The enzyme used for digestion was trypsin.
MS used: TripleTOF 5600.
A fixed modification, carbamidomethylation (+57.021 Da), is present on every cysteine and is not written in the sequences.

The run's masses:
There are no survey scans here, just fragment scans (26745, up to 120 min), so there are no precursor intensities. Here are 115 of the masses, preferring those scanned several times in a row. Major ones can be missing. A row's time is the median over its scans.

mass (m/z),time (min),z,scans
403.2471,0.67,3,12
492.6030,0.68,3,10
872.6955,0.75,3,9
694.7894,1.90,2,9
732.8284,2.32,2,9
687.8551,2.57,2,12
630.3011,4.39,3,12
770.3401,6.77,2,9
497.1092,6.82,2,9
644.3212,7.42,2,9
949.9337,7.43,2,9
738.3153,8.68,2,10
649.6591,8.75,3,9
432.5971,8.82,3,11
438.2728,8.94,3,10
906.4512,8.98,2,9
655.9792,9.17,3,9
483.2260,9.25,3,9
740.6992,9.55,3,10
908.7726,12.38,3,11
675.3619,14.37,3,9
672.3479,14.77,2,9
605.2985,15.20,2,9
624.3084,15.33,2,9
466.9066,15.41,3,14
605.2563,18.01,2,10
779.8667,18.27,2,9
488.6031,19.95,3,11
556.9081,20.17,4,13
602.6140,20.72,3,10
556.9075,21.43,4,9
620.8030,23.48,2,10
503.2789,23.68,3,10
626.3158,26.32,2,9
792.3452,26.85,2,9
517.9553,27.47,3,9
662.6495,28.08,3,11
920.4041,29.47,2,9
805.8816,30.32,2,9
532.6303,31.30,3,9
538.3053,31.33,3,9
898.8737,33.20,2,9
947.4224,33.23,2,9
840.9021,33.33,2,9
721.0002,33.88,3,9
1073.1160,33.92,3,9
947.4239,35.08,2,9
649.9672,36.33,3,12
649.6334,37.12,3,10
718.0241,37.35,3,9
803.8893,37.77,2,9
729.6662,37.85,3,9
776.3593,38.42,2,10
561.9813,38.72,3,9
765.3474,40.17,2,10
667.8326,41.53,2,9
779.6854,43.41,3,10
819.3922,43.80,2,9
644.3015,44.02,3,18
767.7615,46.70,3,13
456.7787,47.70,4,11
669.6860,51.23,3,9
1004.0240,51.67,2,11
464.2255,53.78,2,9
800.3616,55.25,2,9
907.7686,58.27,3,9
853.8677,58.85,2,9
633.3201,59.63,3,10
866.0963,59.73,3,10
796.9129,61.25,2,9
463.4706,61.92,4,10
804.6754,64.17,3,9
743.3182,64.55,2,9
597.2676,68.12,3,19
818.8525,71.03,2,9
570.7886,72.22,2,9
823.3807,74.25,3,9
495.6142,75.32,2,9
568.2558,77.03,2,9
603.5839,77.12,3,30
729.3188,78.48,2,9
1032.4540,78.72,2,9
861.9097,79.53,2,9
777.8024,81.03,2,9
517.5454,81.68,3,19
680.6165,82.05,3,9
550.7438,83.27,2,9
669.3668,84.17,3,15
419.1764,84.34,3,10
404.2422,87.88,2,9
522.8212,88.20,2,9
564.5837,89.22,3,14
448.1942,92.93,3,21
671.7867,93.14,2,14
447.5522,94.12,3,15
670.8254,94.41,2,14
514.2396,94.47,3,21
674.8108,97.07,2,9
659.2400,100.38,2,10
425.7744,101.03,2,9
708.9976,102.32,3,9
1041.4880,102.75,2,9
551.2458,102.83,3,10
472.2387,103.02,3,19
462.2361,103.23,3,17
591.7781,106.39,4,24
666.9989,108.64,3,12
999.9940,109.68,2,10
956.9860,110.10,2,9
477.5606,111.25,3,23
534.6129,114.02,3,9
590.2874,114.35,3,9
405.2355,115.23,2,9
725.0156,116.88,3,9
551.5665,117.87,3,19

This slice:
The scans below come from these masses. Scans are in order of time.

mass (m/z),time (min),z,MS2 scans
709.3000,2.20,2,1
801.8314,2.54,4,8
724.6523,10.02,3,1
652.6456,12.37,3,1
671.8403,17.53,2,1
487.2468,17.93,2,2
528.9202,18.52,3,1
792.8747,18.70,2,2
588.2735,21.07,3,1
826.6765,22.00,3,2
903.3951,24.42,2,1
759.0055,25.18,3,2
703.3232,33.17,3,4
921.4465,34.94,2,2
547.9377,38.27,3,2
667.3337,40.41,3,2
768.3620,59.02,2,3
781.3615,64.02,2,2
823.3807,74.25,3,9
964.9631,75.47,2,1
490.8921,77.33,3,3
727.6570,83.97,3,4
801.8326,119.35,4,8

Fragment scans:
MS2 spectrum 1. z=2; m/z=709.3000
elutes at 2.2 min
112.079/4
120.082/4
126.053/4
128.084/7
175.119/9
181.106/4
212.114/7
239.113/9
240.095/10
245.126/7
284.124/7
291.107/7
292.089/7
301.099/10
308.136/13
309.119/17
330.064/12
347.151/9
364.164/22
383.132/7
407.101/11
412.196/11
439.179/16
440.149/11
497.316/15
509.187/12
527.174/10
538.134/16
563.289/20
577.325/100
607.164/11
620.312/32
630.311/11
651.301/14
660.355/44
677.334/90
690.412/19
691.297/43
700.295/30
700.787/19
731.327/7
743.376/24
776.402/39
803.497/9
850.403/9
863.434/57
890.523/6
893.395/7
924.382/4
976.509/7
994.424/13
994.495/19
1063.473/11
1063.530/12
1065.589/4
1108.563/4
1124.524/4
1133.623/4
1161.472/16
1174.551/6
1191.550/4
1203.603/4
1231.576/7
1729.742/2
Suggested sequence: QQS[Phospho]MSVGGPGFSR (99%)
Fragment ions: [(120.082, "imm. F"), (175.119, "y1"), (239.113, "b2-H2O"), (240.095, "b2-NH3"), (245.126, "y2-NH3"), (538.134, "b4-NH3"), (563.289, "y5"), (620.312, "y6"), (677.334, "y7"), (700.295, "prec-H2O^2+"), (700.787, "prec-NH3^2+"), (776.402, "y8"), (863.434, "y9"), (1161.472, "y11"), (1191.550, "y12-H3PO4")]

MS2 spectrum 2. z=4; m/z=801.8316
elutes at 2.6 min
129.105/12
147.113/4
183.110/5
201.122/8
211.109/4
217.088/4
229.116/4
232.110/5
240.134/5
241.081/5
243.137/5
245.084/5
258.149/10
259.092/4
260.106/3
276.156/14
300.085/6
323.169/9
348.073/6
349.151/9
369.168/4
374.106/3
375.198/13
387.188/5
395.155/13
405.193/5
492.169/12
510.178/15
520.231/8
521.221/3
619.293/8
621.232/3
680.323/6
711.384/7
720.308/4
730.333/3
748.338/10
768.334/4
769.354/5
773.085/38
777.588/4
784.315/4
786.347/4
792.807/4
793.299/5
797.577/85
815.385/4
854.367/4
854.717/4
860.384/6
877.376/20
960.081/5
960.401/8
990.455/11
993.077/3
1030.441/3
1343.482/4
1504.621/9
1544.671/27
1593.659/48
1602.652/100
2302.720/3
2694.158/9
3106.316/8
Suggested sequence: ELDDLELSNGDGTNEIQEQECS[Phospho]LGDSEK (40%); ELDDLELSNGDGTNEIQEQECSLGDS[Phospho]EK (15%)
Fragment ions under the best match: [(147.113, "y1"), (243.137, "b2"), (258.149, "y2-H2O"), (276.156, "y2"), (792.807, "y13-H2O^2+"), (793.299, "y13-NH3^2+"), (797.577, "prec-NH3^4+"), (877.376, "y8-H3PO4"), (1343.482, "y11-H2O"), (1602.652, "b15")]

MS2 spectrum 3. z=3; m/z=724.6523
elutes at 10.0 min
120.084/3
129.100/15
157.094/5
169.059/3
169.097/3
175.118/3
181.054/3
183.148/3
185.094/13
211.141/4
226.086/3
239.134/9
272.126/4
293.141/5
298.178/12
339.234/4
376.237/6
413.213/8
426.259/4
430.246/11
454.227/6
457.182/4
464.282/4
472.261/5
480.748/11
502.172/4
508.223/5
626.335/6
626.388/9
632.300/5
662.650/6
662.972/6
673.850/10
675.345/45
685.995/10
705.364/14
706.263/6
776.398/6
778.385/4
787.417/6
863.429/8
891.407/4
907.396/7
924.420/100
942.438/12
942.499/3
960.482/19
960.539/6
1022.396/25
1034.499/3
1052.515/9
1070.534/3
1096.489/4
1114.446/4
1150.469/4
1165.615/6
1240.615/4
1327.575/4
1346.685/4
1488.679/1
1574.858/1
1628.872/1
Suggested sequence: IATEGPCSTS[Phospho]QPSAFQPSAR (35%); IAT[Phospho]EGPCSTSQPSAFQPSAR (25%); IATEGPCS[Phospho]TSQPSAFQPSAR (20%); IATEGPCST[Phospho]SQPSAFQPSAR (10%)
Fragment ions under the best match: [(175.118, "y1"), (413.213, "y4-NH3"), (430.246, "y4"), (454.227, "b5-H2O"), (480.748, "y9^2+"), (705.364, "y6"), (776.398, "y7"), (863.429, "y8"), (960.482, "y9"), (1070.534, "y10-H2O")]

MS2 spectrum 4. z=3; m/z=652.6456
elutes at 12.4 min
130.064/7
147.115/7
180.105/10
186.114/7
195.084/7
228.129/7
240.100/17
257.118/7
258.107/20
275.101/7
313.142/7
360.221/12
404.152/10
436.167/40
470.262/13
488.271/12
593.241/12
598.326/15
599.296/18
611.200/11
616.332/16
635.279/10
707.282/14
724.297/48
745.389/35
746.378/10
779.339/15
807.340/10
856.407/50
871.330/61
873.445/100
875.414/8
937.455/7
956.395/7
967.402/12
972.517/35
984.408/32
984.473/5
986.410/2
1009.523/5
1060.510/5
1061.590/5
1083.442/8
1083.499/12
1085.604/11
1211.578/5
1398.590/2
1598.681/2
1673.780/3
Suggested sequence: LM[Oxidation]EYGNM[Oxidation]LVQEQQNVK (99%)
Fragment ions: [(147.115, "y1"), (240.100, "int. QE-H2O"), (258.107, "int. QE"), (360.221, "y3"), (470.262, "int. LVQE"), (616.332, "y5"), (707.282, "b6-NH3"), (724.297, "b6"), (745.389, "y6"), (807.340, "b7-CH4SO"), (856.407, "y7-NH3"), (871.330, "b7"), (873.445, "y7"), (967.402, "b8-NH3"), (972.517, "y8"), (984.408, "b8"), (1083.499, "b9"), (1085.604, "y9")]

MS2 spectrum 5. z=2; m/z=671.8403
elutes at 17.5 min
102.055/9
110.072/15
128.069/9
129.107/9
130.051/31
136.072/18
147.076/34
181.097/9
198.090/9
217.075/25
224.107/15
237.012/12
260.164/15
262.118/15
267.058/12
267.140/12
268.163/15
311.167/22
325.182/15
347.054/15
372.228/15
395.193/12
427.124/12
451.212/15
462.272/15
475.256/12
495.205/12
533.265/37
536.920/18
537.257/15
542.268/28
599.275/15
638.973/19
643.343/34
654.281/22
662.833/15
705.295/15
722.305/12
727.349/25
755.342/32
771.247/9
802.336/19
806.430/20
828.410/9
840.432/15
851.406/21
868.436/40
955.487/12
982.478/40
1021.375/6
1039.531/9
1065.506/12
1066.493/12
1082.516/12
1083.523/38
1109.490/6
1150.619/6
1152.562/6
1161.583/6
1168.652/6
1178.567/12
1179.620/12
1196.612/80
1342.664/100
Suggested sequence: FLGHNGEINTLQ (99%)
Fragment ions: [(102.055, "imm. E"), (110.072, "imm. H"), (130.051, "y1-NH3"), (147.076, "y1"), (260.164, "y2"), (475.256, "y4"), (533.265, "b10-H2O^2+"), (542.268, "b10^2+"), (662.833, "prec-H2O^2+"), (755.342, "b7"), (851.406, "b8-NH3"), (868.436, "b8"), (982.478, "b9"), (1065.506, "b10-H2O"), (1066.493, "b10-NH3"), (1082.516, "y10"), (1083.523, "b10"), (1178.567, "y11-NH3"), (1196.612, "b11")]

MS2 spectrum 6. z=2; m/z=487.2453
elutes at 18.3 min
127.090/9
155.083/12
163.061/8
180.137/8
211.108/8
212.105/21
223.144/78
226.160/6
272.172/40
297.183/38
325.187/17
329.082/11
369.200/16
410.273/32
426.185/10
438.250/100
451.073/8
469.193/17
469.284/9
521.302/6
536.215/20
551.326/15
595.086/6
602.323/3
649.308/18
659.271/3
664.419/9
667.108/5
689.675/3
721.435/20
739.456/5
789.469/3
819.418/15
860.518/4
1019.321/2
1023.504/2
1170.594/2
Suggested sequence: GPGLIPS[Phospho]PR (99%)
Fragment ions: [(155.083, "b2"), (212.105, "b3"), (272.172, "y2"), (325.187, "b4"), (438.250, "prec-H3PO4^2+"), (536.215, "y4"), (551.326, "y5-H3PO4"), (649.308, "y5"), (664.419, "y6-H3PO4"), (721.435, "y7-H3PO4"), (819.418, "y7")]

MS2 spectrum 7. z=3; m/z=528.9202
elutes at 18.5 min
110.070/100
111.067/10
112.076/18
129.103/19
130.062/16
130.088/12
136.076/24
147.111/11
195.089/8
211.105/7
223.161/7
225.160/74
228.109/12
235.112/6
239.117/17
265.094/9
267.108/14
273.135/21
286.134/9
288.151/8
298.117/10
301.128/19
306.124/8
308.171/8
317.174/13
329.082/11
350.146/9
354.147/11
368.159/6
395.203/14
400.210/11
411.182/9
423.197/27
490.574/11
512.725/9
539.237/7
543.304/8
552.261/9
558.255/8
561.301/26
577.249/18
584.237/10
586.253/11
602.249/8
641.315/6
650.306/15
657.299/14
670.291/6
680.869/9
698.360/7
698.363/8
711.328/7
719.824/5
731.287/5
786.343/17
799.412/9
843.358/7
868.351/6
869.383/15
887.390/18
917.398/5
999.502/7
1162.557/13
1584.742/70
Suggested sequence: DGLHYAETHEWVK (99%)
Fragment ions: [(110.070, "imm. H"), (129.103, "y1-H2O"), (130.088, "y1-NH3"), (136.076, "imm. Y"), (147.111, "y1"), (267.108, "int. HE"), (273.135, "int. HY-CO"), (286.134, "b3"), (301.128, "int. HY"), (308.171, "int. GLH"), (350.146, "int. ETH-H2O"), (368.159, "int. ETH"), (395.203, "a4"), (400.210, "y6^2+"), (423.197, "b4"), (490.574, "y12^3+"), (512.725, "b9^2+"), (561.301, "y4"), (577.249, "b10^2+"), (586.253, "b5"), (641.315, "y10-H2O^2+"), (650.306, "y10^2+"), (657.299, "b6"), (670.291, "b11^2+"), (698.363, "y5"), (719.824, "b12^2+"), (786.343, "b7"), (799.412, "y6"), (869.383, "b8-H2O"), (887.390, "b8"), (999.502, "y8"), (1162.557, "y9"), (1584.742, "prec")]

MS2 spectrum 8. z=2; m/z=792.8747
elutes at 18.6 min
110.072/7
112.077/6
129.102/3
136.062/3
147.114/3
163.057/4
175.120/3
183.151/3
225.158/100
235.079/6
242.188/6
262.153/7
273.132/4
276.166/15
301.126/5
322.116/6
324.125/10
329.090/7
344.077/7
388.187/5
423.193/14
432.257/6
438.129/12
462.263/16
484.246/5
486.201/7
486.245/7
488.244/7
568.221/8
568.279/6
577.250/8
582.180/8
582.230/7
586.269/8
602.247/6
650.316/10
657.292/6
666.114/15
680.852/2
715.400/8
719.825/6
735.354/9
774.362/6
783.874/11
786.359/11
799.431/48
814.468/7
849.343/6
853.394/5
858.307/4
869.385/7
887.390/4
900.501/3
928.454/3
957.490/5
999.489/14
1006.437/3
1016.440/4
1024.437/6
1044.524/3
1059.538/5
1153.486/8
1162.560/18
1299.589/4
The same neutral mass as scan 7, in a different charge state and at about the same time. The peaks in common include scan 7's b6, b8, b10^2+, b12^2+, y1, y8, y9 and y10^2+.
Suggested sequence: DGLHYAETHEWVK (99%)
Fragment ions: [(110.072, "imm. H"), (129.102, "y1-H2O"), (147.114, "y1"), (423.193, "b4"), (432.257, "y3"), (577.250, "b10^2+"), (586.269, "b5"), (650.316, "y10^2+"), (657.292, "b6"), (719.825, "b12^2+"), (735.354, "y12^2+"), (783.874, "prec-H2O^2+"), (869.385, "b8-H2O"), (887.390, "b8"), (928.454, "y7"), (999.489, "y8"), (1006.437, "b9-H2O"), (1024.437, "b9"), (1153.486, "b10"), (1162.560, "y9"), (1299.589, "y10")]

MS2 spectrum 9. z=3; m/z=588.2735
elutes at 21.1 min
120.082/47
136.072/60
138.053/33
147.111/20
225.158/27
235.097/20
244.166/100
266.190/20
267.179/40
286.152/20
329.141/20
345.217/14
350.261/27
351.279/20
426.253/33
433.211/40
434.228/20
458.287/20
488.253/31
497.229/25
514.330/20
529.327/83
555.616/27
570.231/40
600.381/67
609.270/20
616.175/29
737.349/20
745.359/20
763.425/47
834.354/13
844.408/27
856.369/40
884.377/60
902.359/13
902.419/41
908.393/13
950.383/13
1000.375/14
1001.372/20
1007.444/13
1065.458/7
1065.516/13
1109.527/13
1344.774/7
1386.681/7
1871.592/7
Suggested sequence: FERPSS[Phospho]SEYAAITPK (40%); FERPS[Phospho]SSEYAAITPK (30%); FERPSSS[Phospho]EYAAITPK (15%)
Fragment ions under the best match: [(120.082, "imm. F"), (147.111, "y1"), (244.166, "y2"), (345.217, "y3"), (529.327, "y5"), (555.616, "prec-H3PO4^3+"), (600.381, "y6"), (763.425, "y7"), (1000.375, "b8"), (1065.458, "b9-H3PO4")]

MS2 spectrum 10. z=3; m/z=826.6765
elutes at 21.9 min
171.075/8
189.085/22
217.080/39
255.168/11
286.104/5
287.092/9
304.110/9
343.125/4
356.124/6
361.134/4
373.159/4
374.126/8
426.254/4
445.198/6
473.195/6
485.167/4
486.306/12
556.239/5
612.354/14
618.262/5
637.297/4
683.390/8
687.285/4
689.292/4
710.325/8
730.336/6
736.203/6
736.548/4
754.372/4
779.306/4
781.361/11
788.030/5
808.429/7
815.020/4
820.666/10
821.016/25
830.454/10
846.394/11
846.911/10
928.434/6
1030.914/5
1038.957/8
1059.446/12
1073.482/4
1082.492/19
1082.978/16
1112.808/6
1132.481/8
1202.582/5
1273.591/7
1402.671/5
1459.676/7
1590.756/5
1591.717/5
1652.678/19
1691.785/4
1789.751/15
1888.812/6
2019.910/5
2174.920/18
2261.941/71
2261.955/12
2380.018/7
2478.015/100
Suggested sequence: SESGGGDVTMGEAENEFAGS[Phospho]PNKK (99%)
Fragment ions: [(189.085, "a2"), (217.080, "b2"), (286.104, "b3-H2O"), (304.110, "b3"), (343.125, "b4-H2O"), (361.134, "b4"), (486.306, "y4"), (612.354, "y6-H3PO4"), (683.390, "y7-H3PO4"), (710.325, "y6"), (730.336, "y14-H3PO4^2+"), (781.361, "y7"), (820.666, "prec-H2O^3+"), (821.016, "prec-NH3^3+"), (830.454, "y8-H3PO4"), (846.394, "y16-H3PO4^2+"), (928.434, "y8"), (1038.957, "y21-H3PO4^2+"), (1059.446, "y20^2+"), (1082.492, "y22-H3PO4^2+"), (1202.582, "y11-H3PO4"), (1402.671, "y13-H3PO4"), (1459.676, "y14-H3PO4"), (1691.785, "y16-H3PO4"), (1789.751, "y16"), (1888.812, "y17"), (2019.910, "y20-H3PO4"), (2174.920, "y21"), (2261.941, "y22"), (2478.015, "prec")]

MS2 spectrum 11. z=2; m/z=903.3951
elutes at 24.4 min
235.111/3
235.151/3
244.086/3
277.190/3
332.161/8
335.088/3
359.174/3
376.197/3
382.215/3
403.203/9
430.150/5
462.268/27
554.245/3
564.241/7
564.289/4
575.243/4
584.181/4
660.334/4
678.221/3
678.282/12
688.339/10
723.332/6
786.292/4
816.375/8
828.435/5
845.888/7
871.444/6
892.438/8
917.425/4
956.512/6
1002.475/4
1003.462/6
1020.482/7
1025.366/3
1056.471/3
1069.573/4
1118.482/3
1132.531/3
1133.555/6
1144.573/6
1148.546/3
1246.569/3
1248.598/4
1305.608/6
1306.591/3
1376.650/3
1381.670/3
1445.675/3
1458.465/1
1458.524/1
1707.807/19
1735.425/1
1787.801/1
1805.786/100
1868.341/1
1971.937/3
Suggested sequence: VYS[Phospho]AGDIQTLNGM[Oxidation]QGR (99%)
Fragment ions: [(332.161, "b3-H3PO4"), (403.203, "b4-H3PO4"), (564.241, "y5"), (575.243, "b6-H3PO4"), (678.282, "y6"), (688.339, "b7-H3PO4"), (723.332, "y14-H3PO4^2+"), (786.292, "b7"), (816.375, "b8-H3PO4"), (892.438, "y8"), (917.425, "b9-H3PO4"), (1002.475, "y9-H2O"), (1003.462, "y9-NH3"), (1020.482, "y9"), (1069.573, "y10-CH4SO"), (1133.555, "y10"), (1144.573, "b11-H3PO4"), (1248.598, "y11"), (1305.608, "y12"), (1376.650, "y13"), (1445.675, "y14-H3PO4"), (1805.786, "prec")]

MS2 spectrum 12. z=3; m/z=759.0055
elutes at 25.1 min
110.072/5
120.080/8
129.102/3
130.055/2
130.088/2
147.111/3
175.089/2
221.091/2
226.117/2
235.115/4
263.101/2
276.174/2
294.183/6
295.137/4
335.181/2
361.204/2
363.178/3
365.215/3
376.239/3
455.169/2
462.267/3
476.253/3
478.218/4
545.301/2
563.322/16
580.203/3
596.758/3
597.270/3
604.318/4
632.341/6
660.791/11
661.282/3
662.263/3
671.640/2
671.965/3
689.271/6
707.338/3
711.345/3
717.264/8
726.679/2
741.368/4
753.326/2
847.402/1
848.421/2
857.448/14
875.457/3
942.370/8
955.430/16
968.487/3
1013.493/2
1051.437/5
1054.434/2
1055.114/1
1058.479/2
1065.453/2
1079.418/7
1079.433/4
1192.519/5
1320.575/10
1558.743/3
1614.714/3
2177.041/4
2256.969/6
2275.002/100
Suggested sequence: NTLFDDCAAALQSCFDGELK (75%)
Fragment ions: [(120.080, "imm. F"), (129.102, "y1-H2O"), (130.088, "y1-NH3"), (147.111, "y1"), (476.253, "b4"), (478.218, "y8^2+"), (689.271, "b6-NH3"), (753.326, "prec-NH3^3+"), (1051.437, "a10"), (1065.453, "y9-H2O"), (1079.433, "b10"), (1192.519, "b11"), (1320.575, "b12")]

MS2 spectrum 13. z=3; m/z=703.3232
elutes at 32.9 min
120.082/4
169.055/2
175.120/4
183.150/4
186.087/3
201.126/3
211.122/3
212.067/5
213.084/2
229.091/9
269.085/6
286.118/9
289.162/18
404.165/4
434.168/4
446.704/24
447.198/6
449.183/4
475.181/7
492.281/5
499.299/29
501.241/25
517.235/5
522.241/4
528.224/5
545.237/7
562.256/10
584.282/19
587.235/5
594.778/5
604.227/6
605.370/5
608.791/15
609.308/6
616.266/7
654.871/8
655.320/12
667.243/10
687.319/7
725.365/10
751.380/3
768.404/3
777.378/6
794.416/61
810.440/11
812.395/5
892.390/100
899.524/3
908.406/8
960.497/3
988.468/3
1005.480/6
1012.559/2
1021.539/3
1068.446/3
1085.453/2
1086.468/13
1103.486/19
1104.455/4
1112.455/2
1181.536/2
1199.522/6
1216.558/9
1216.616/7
Suggested sequence: NNGYLAANGNNIPLT[Phospho]PDNR (99%)
Fragment ions: [(175.120, "y1"), (186.087, "int. AN"), (212.067, "b2-NH3"), (229.091, "b2"), (269.085, "b3-NH3"), (286.118, "b3"), (289.162, "y2"), (446.704, "y7^2+"), (449.183, "b4"), (501.241, "y4"), (545.237, "b5-NH3"), (562.256, "b5"), (584.282, "y5-H3PO4"), (616.266, "b6-NH3"), (687.319, "b7-NH3"), (794.416, "y7-H3PO4"), (892.390, "y7"), (988.468, "y8-NH3"), (1005.480, "y8"), (1021.539, "y9-H3PO4"), (1086.468, "b11-NH3"), (1103.486, "b11"), (1199.522, "b12-NH3"), (1216.558, "b12")]

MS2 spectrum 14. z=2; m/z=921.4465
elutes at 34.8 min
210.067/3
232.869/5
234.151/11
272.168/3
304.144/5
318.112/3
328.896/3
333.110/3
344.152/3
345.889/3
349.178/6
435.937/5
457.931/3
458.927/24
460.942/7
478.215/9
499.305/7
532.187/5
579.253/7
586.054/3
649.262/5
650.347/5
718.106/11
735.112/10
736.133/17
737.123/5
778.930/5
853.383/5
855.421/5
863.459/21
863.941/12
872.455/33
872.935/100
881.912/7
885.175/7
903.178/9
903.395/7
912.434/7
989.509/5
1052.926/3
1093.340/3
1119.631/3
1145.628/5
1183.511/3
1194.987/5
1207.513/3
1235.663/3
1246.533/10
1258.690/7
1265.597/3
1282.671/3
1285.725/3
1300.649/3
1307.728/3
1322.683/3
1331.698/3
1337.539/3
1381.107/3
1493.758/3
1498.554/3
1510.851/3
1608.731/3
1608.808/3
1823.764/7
Suggested sequence: T[Phospho]SSEVIRPSLLTEDSK (70%); TSS[Phospho]EVIRPSLLTEDSK (10%); TS[Phospho]SEVIRPSLLTEDSK (10%)
Fragment ions under the best match: [(349.178, "y3"), (478.215, "y4"), (579.253, "y5"), (853.383, "b7"), (872.455, "prec-H3PO4^2+"), (912.434, "prec-H2O^2+"), (989.509, "y9"), (1145.628, "y10"), (1258.690, "y11"), (1608.731, "b14")]

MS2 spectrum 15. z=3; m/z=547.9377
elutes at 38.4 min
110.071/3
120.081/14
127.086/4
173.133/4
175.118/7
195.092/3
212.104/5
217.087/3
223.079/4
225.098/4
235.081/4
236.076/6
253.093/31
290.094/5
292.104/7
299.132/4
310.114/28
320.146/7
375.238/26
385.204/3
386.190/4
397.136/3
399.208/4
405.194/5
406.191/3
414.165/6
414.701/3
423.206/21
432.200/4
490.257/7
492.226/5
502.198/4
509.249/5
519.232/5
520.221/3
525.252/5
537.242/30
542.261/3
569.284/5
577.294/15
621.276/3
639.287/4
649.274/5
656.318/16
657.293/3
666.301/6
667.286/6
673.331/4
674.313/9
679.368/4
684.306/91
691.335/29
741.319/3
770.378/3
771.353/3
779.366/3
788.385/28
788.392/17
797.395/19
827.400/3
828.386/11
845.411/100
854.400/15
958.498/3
Suggested sequence: DHGLNFIGPNSDSIR (99%)
Fragment ions: [(110.071, "imm. H"), (120.081, "imm. F"), (175.118, "y1"), (212.104, "b4^2+"), (225.098, "a2"), (235.081, "b2-H2O"), (253.093, "b2"), (292.104, "b3-H2O"), (299.132, "int. PNS"), (310.114, "b3"), (375.238, "y3"), (386.190, "y7-NH3^2+"), (399.208, "b7^2+"), (405.194, "b4-H2O"), (414.165, "int. PNSD"), (414.701, "y8-NH3^2+"), (423.206, "b4"), (490.257, "y4"), (509.249, "a5"), (519.232, "b5-H2O"), (520.221, "b5-NH3"), (537.242, "b5"), (542.261, "prec-NH3^3+"), (577.294, "y5"), (656.318, "a6"), (666.301, "b6-H2O"), (667.286, "b6-NH3"), (673.331, "y6-H2O"), (674.313, "y6-NH3"), (684.306, "b6"), (691.335, "y6"), (770.378, "y7-H2O"), (771.353, "y7-NH3"), (788.392, "y7"), (797.395, "b7"), (827.400, "y8-H2O"), (828.386, "y8-NH3"), (845.411, "y8"), (854.400, "b8"), (958.498, "y9")]

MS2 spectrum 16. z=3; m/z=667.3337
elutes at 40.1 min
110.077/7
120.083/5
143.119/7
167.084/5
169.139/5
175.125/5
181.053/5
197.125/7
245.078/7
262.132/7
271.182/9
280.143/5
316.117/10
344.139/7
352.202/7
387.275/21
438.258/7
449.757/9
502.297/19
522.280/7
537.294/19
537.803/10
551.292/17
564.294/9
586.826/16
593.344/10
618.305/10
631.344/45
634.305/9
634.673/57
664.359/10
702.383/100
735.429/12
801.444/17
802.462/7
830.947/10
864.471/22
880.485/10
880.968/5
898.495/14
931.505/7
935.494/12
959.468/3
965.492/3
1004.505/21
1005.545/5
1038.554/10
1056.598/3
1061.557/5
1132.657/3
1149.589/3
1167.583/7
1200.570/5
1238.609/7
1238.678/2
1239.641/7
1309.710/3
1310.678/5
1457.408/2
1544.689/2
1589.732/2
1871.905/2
Suggested sequence: AAVTLHAAEAS[Phospho]PVAEDVIR (99%)
Fragment ions: [(245.078, "int. ED"), (271.182, "y2-NH3"), (280.143, "int. HAA"), (316.117, "int. AED"), (352.202, "int. TLH"), (387.275, "y3"), (449.757, "y8^2+"), (502.297, "y4"), (551.292, "b12-H3PO4^2+"), (593.344, "b6"), (631.344, "y5"), (634.673, "prec-H3PO4^3+"), (702.383, "y6"), (735.429, "b8"), (801.444, "y7"), (830.947, "y16-H3PO4^2+"), (864.471, "b9"), (880.485, "y8-H2O"), (898.495, "y8"), (935.494, "b10"), (1004.505, "b11-H3PO4"), (1038.554, "y10-H3PO4"), (1167.583, "y11-H3PO4"), (1544.689, "y14")]

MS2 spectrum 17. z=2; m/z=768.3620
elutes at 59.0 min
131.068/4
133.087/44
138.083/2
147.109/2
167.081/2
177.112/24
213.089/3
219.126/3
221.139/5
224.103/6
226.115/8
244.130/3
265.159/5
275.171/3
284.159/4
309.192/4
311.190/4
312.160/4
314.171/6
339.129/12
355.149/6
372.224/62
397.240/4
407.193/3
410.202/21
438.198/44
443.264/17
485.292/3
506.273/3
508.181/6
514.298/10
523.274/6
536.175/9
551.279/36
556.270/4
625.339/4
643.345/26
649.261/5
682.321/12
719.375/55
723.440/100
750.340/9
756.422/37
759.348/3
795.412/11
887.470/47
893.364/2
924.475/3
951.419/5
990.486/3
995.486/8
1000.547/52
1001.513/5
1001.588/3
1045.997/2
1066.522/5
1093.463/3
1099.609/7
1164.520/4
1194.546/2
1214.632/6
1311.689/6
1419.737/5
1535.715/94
Suggested sequence: GS[Phospho]PDVLMIEAAPGAK (99%)
Fragment ions: [(213.089, "int. PD"), (224.103, "b3-H3PO4"), (275.171, "y3"), (314.171, "int. IEA"), (339.129, "b4-H3PO4"), (372.224, "y4"), (438.198, "b5-H3PO4"), (443.264, "y5"), (508.181, "a5"), (514.298, "y6"), (536.175, "b5"), (551.279, "b6-H3PO4"), (625.339, "y7-H2O"), (643.345, "y7"), (649.261, "b6"), (682.321, "b7-H3PO4"), (719.375, "prec-H3PO4^2+"), (756.422, "y8"), (759.348, "prec-H2O^2+"), (795.412, "b8-H3PO4"), (887.470, "y9"), (995.486, "b10-H3PO4"), (1000.547, "y10"), (1066.522, "b11-H3PO4"), (1093.463, "b10"), (1099.609, "y11"), (1164.520, "b11"), (1214.632, "y12"), (1311.689, "y13"), (1535.715, "prec")]

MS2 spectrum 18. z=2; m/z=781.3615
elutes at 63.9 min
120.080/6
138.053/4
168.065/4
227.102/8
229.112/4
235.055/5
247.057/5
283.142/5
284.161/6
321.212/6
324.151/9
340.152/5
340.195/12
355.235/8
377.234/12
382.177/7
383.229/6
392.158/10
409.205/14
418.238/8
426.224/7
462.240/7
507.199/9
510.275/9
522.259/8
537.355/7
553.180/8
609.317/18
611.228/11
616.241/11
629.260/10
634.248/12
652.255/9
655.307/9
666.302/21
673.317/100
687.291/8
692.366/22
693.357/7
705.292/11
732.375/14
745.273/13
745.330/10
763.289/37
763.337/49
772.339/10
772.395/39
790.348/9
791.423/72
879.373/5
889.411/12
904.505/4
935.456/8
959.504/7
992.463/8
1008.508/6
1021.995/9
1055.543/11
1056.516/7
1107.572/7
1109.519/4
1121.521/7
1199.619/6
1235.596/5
Suggested sequence: S[Phospho]LPEPSVVPANGSLD (65%); SLPEPS[Phospho]VVPANGSLD (5%)
Fragment ions under the best match: [(283.142, "int. PAN"), (284.161, "int. PSV"), (383.229, "int. PSVV"), (409.205, "b4-H3PO4"), (655.307, "y7-H2O"), (673.317, "y7"), (692.366, "b7-H3PO4"), (732.375, "prec-H3PO4^2+"), (772.339, "b7-H2O"), (772.395, "y8"), (790.348, "b7"), (791.423, "b8-H3PO4"), (889.411, "b8"), (1055.543, "y11")]

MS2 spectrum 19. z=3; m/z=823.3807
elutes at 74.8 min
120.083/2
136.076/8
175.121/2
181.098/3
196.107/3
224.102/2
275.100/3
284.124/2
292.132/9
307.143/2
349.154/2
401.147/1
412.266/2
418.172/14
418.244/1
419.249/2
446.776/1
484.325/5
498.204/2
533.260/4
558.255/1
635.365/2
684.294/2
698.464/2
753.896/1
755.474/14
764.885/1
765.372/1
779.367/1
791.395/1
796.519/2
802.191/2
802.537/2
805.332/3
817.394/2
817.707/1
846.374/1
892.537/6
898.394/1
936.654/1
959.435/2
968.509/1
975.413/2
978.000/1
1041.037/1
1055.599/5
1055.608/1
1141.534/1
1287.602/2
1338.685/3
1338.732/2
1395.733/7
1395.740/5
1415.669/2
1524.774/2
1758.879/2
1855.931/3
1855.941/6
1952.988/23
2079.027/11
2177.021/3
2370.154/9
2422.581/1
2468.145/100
Suggested sequence: YQGS[Phospho]PPSFEGPGEYHGTLPIVR (99%)
Fragment ions: [(120.083, "imm. F"), (136.076, "imm. Y"), (175.121, "y1"), (275.100, "b2-NH3"), (284.124, "int. EGP"), (292.132, "b2"), (349.154, "b3"), (418.172, "b4-H3PO4"), (446.776, "y8^2+"), (484.325, "y4"), (558.255, "int. PPSFE"), (698.464, "y6"), (753.896, "y14-H2O^2+"), (755.474, "y7"), (817.707, "prec-NH3^3+"), (846.374, "b8-H3PO4"), (892.537, "y8"), (975.413, "b9-H3PO4"), (1055.599, "y9"), (1338.732, "y12"), (1395.740, "y13"), (1524.774, "y14"), (1758.879, "y16"), (1855.931, "y17"), (1952.988, "y18"), (2079.027, "y20-H3PO4"), (2177.021, "y20"), (2468.145, "prec")]

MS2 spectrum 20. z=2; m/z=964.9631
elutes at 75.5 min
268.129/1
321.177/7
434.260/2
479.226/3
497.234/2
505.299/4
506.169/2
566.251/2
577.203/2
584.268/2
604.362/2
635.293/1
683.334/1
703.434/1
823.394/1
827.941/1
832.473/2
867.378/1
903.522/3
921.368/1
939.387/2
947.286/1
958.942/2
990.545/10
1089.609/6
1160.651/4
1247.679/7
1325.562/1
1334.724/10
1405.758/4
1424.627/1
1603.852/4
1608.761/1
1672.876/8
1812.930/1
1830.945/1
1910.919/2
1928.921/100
Suggested sequence: ASS[Phospho]PTASSAVSAEVVAISSK (90%); AS[Phospho]SPTASSAVSAEVVAISSK (10%)
Fragment ions under the best match: [(321.177, "y3"), (434.260, "y4"), (497.234, "b6-H3PO4"), (505.299, "y5"), (506.169, "b5-H2O"), (577.203, "b6-H2O"), (584.268, "b7-H3PO4"), (604.362, "y6"), (703.434, "y7"), (832.473, "y8"), (903.522, "y9"), (921.368, "b10-H2O"), (939.387, "b10"), (990.545, "y10"), (1089.609, "y11"), (1160.651, "y12"), (1247.679, "y13"), (1325.562, "b14"), (1334.724, "y14"), (1405.758, "y15"), (1424.627, "b15"), (1603.852, "y17"), (1608.761, "b17"), (1672.876, "y18-H3PO4"), (1928.921, "prec")]

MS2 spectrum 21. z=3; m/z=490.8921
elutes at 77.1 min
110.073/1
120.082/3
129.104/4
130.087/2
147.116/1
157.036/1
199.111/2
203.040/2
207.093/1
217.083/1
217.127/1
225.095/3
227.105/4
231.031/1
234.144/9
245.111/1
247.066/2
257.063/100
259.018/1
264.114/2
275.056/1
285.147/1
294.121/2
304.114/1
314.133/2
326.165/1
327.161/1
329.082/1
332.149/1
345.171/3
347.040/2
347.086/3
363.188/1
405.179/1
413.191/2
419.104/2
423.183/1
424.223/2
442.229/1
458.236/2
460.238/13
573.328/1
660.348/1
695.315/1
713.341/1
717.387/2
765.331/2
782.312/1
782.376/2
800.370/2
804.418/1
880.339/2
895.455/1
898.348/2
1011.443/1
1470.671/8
Suggested sequence: KS[Phospho]HSFSGSIPESK (60%); KSHS[Phospho]FSGSIPESK (40%)
Fragment ions under the best match: [(110.073, "imm. H"), (120.082, "imm. F"), (129.104, "y1-H2O"), (130.087, "y1-NH3"), (217.083, "b3^2+"), (234.144, "y2"), (285.147, "b5-H3PO4^2+"), (314.133, "int. PES"), (345.171, "y3-H2O"), (363.188, "y3"), (442.229, "y4-H2O"), (458.236, "prec-H3PO4^3+"), (460.238, "y4"), (573.328, "y5"), (660.348, "y6"), (713.341, "b7-H3PO4"), (717.387, "y7"), (800.370, "b8-H3PO4"), (804.418, "y8"), (880.339, "b8-H2O"), (898.348, "b8"), (1011.443, "b9"), (1470.671, "prec")]

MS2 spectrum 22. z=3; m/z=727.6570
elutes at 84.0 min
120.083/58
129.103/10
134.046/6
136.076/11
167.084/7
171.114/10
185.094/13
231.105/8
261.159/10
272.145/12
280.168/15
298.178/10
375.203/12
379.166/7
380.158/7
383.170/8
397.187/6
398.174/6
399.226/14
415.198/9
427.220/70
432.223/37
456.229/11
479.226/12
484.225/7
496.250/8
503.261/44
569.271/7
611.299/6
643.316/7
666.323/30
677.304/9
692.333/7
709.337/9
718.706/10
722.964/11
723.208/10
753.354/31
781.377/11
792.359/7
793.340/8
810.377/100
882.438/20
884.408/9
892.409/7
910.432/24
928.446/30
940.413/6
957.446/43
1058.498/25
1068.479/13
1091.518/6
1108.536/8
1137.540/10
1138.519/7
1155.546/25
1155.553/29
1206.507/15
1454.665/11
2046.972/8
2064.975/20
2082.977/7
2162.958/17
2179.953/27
Suggested sequence: PSLEPSTS[Phospho]FPTFGSYAGNNK (50%); PSLEPST[Phospho]SFPTFGSYAGNNK (35%); PSLEPS[Phospho]TSFPTFGSYAGNNK (10%)
Fragment ions under the best match: [(120.083, "imm. F"), (129.103, "y1-H2O"), (136.076, "imm. Y"), (167.084, "b2-H2O"), (185.094, "b2"), (261.159, "y2"), (280.168, "b3-H2O"), (298.178, "b3"), (375.203, "y3"), (399.226, "a4"), (415.198, "y4-NH3"), (427.220, "b4"), (432.223, "y4"), (479.226, "y9^2+"), (503.261, "y5"), (569.271, "y11-H2O^2+"), (611.299, "b6"), (666.323, "y6"), (753.354, "y7"), (781.377, "b8-H3PO4"), (792.359, "y8-H2O"), (793.340, "y8-NH3"), (810.377, "y8"), (928.446, "b9-H3PO4"), (940.413, "y9-NH3"), (957.446, "y9"), (1058.498, "y10"), (1137.540, "y11-H2O"), (1138.519, "y11-NH3"), (1155.546, "y11"), (1206.507, "b11-H2O")]

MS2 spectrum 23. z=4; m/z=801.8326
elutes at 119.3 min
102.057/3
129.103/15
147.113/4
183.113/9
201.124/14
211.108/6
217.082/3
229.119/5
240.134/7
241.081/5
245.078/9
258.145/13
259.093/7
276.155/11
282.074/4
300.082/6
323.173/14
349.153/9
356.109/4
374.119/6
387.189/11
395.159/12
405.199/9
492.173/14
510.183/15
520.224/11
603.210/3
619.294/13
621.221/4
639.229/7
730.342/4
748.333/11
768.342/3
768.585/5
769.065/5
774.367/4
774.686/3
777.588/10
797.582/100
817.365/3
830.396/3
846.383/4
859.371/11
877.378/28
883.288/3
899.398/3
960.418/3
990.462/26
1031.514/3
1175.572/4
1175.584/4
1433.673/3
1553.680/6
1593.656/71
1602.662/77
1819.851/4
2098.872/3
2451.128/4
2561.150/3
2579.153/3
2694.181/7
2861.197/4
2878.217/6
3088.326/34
Suggested sequence: ELDDLELSNGDGTNEIQEQECS[Phospho]LGDSEK (40%); ELDDLELSNGDGTNEIQEQECSLGDS[Phospho]EK (15%)
Fragment ions under the best match: [(102.057, "a1"), (129.103, "y1-H2O"), (147.113, "y1"), (258.145, "y2-H2O"), (276.155, "y2"), (797.582, "prec-NH3^4+"), (817.365, "y14-H3PO4^2+"), (877.378, "y8-H3PO4"), (1602.662, "b15")]

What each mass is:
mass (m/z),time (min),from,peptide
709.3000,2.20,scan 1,QQS[Phospho]MSVGGPGFSR
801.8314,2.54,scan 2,ELDDLELSNGDGTNEIQEQECS[Phospho]LGDSEK (only a guess)
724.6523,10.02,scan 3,IATEGPCSTS[Phospho]QPSAFQPSAR (site uncertain)
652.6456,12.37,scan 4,LM[Oxidation]EYGNM[Oxidation]LVQEQQNVK
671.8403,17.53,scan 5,FLGHNGEINTLQ
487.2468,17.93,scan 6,GPGLIPS[Phospho]PR
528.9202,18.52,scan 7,DGLHYAETHEWVK
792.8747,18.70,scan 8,DGLHYAETHEWVK
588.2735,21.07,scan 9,FERPSS[Phospho]SEYAAITPK (site uncertain)
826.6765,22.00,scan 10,SESGGGDVTMGEAENEFAGS[Phospho]PNKK
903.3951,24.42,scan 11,VYS[Phospho]AGDIQTLNGM[Oxidation]QGR
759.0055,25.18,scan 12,NTLFDDCAAALQSCFDGELK (uncertain)
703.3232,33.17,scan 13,NNGYLAANGNNIPLT[Phospho]PDNR
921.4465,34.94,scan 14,T[Phospho]SSEVIRPSLLTEDSK (site uncertain)
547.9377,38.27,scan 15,DHGLNFIGPNSDSIR
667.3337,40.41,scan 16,AAVTLHAAEAS[Phospho]PVAEDVIR
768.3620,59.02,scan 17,GS[Phospho]PDVLMIEAAPGAK
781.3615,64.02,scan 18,S[Phospho]LPEPSVVPANGSLD (uncertain)
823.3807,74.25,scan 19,YQGS[Phospho]PPSFEGPGEYHGTLPIVR
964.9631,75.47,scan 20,ASS[Phospho]PTASSAVSAEVVAISSK (site uncertain)
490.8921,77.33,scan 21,KS[Phospho]HSFSGSIPESK (site uncertain)
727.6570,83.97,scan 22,PSLEPSTS[Phospho]FPTFGSYAGNNK (site uncertain)
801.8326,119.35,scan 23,ELDDLELSNGDGTNEIQEQECS[Phospho]LGDSEK (only a guess)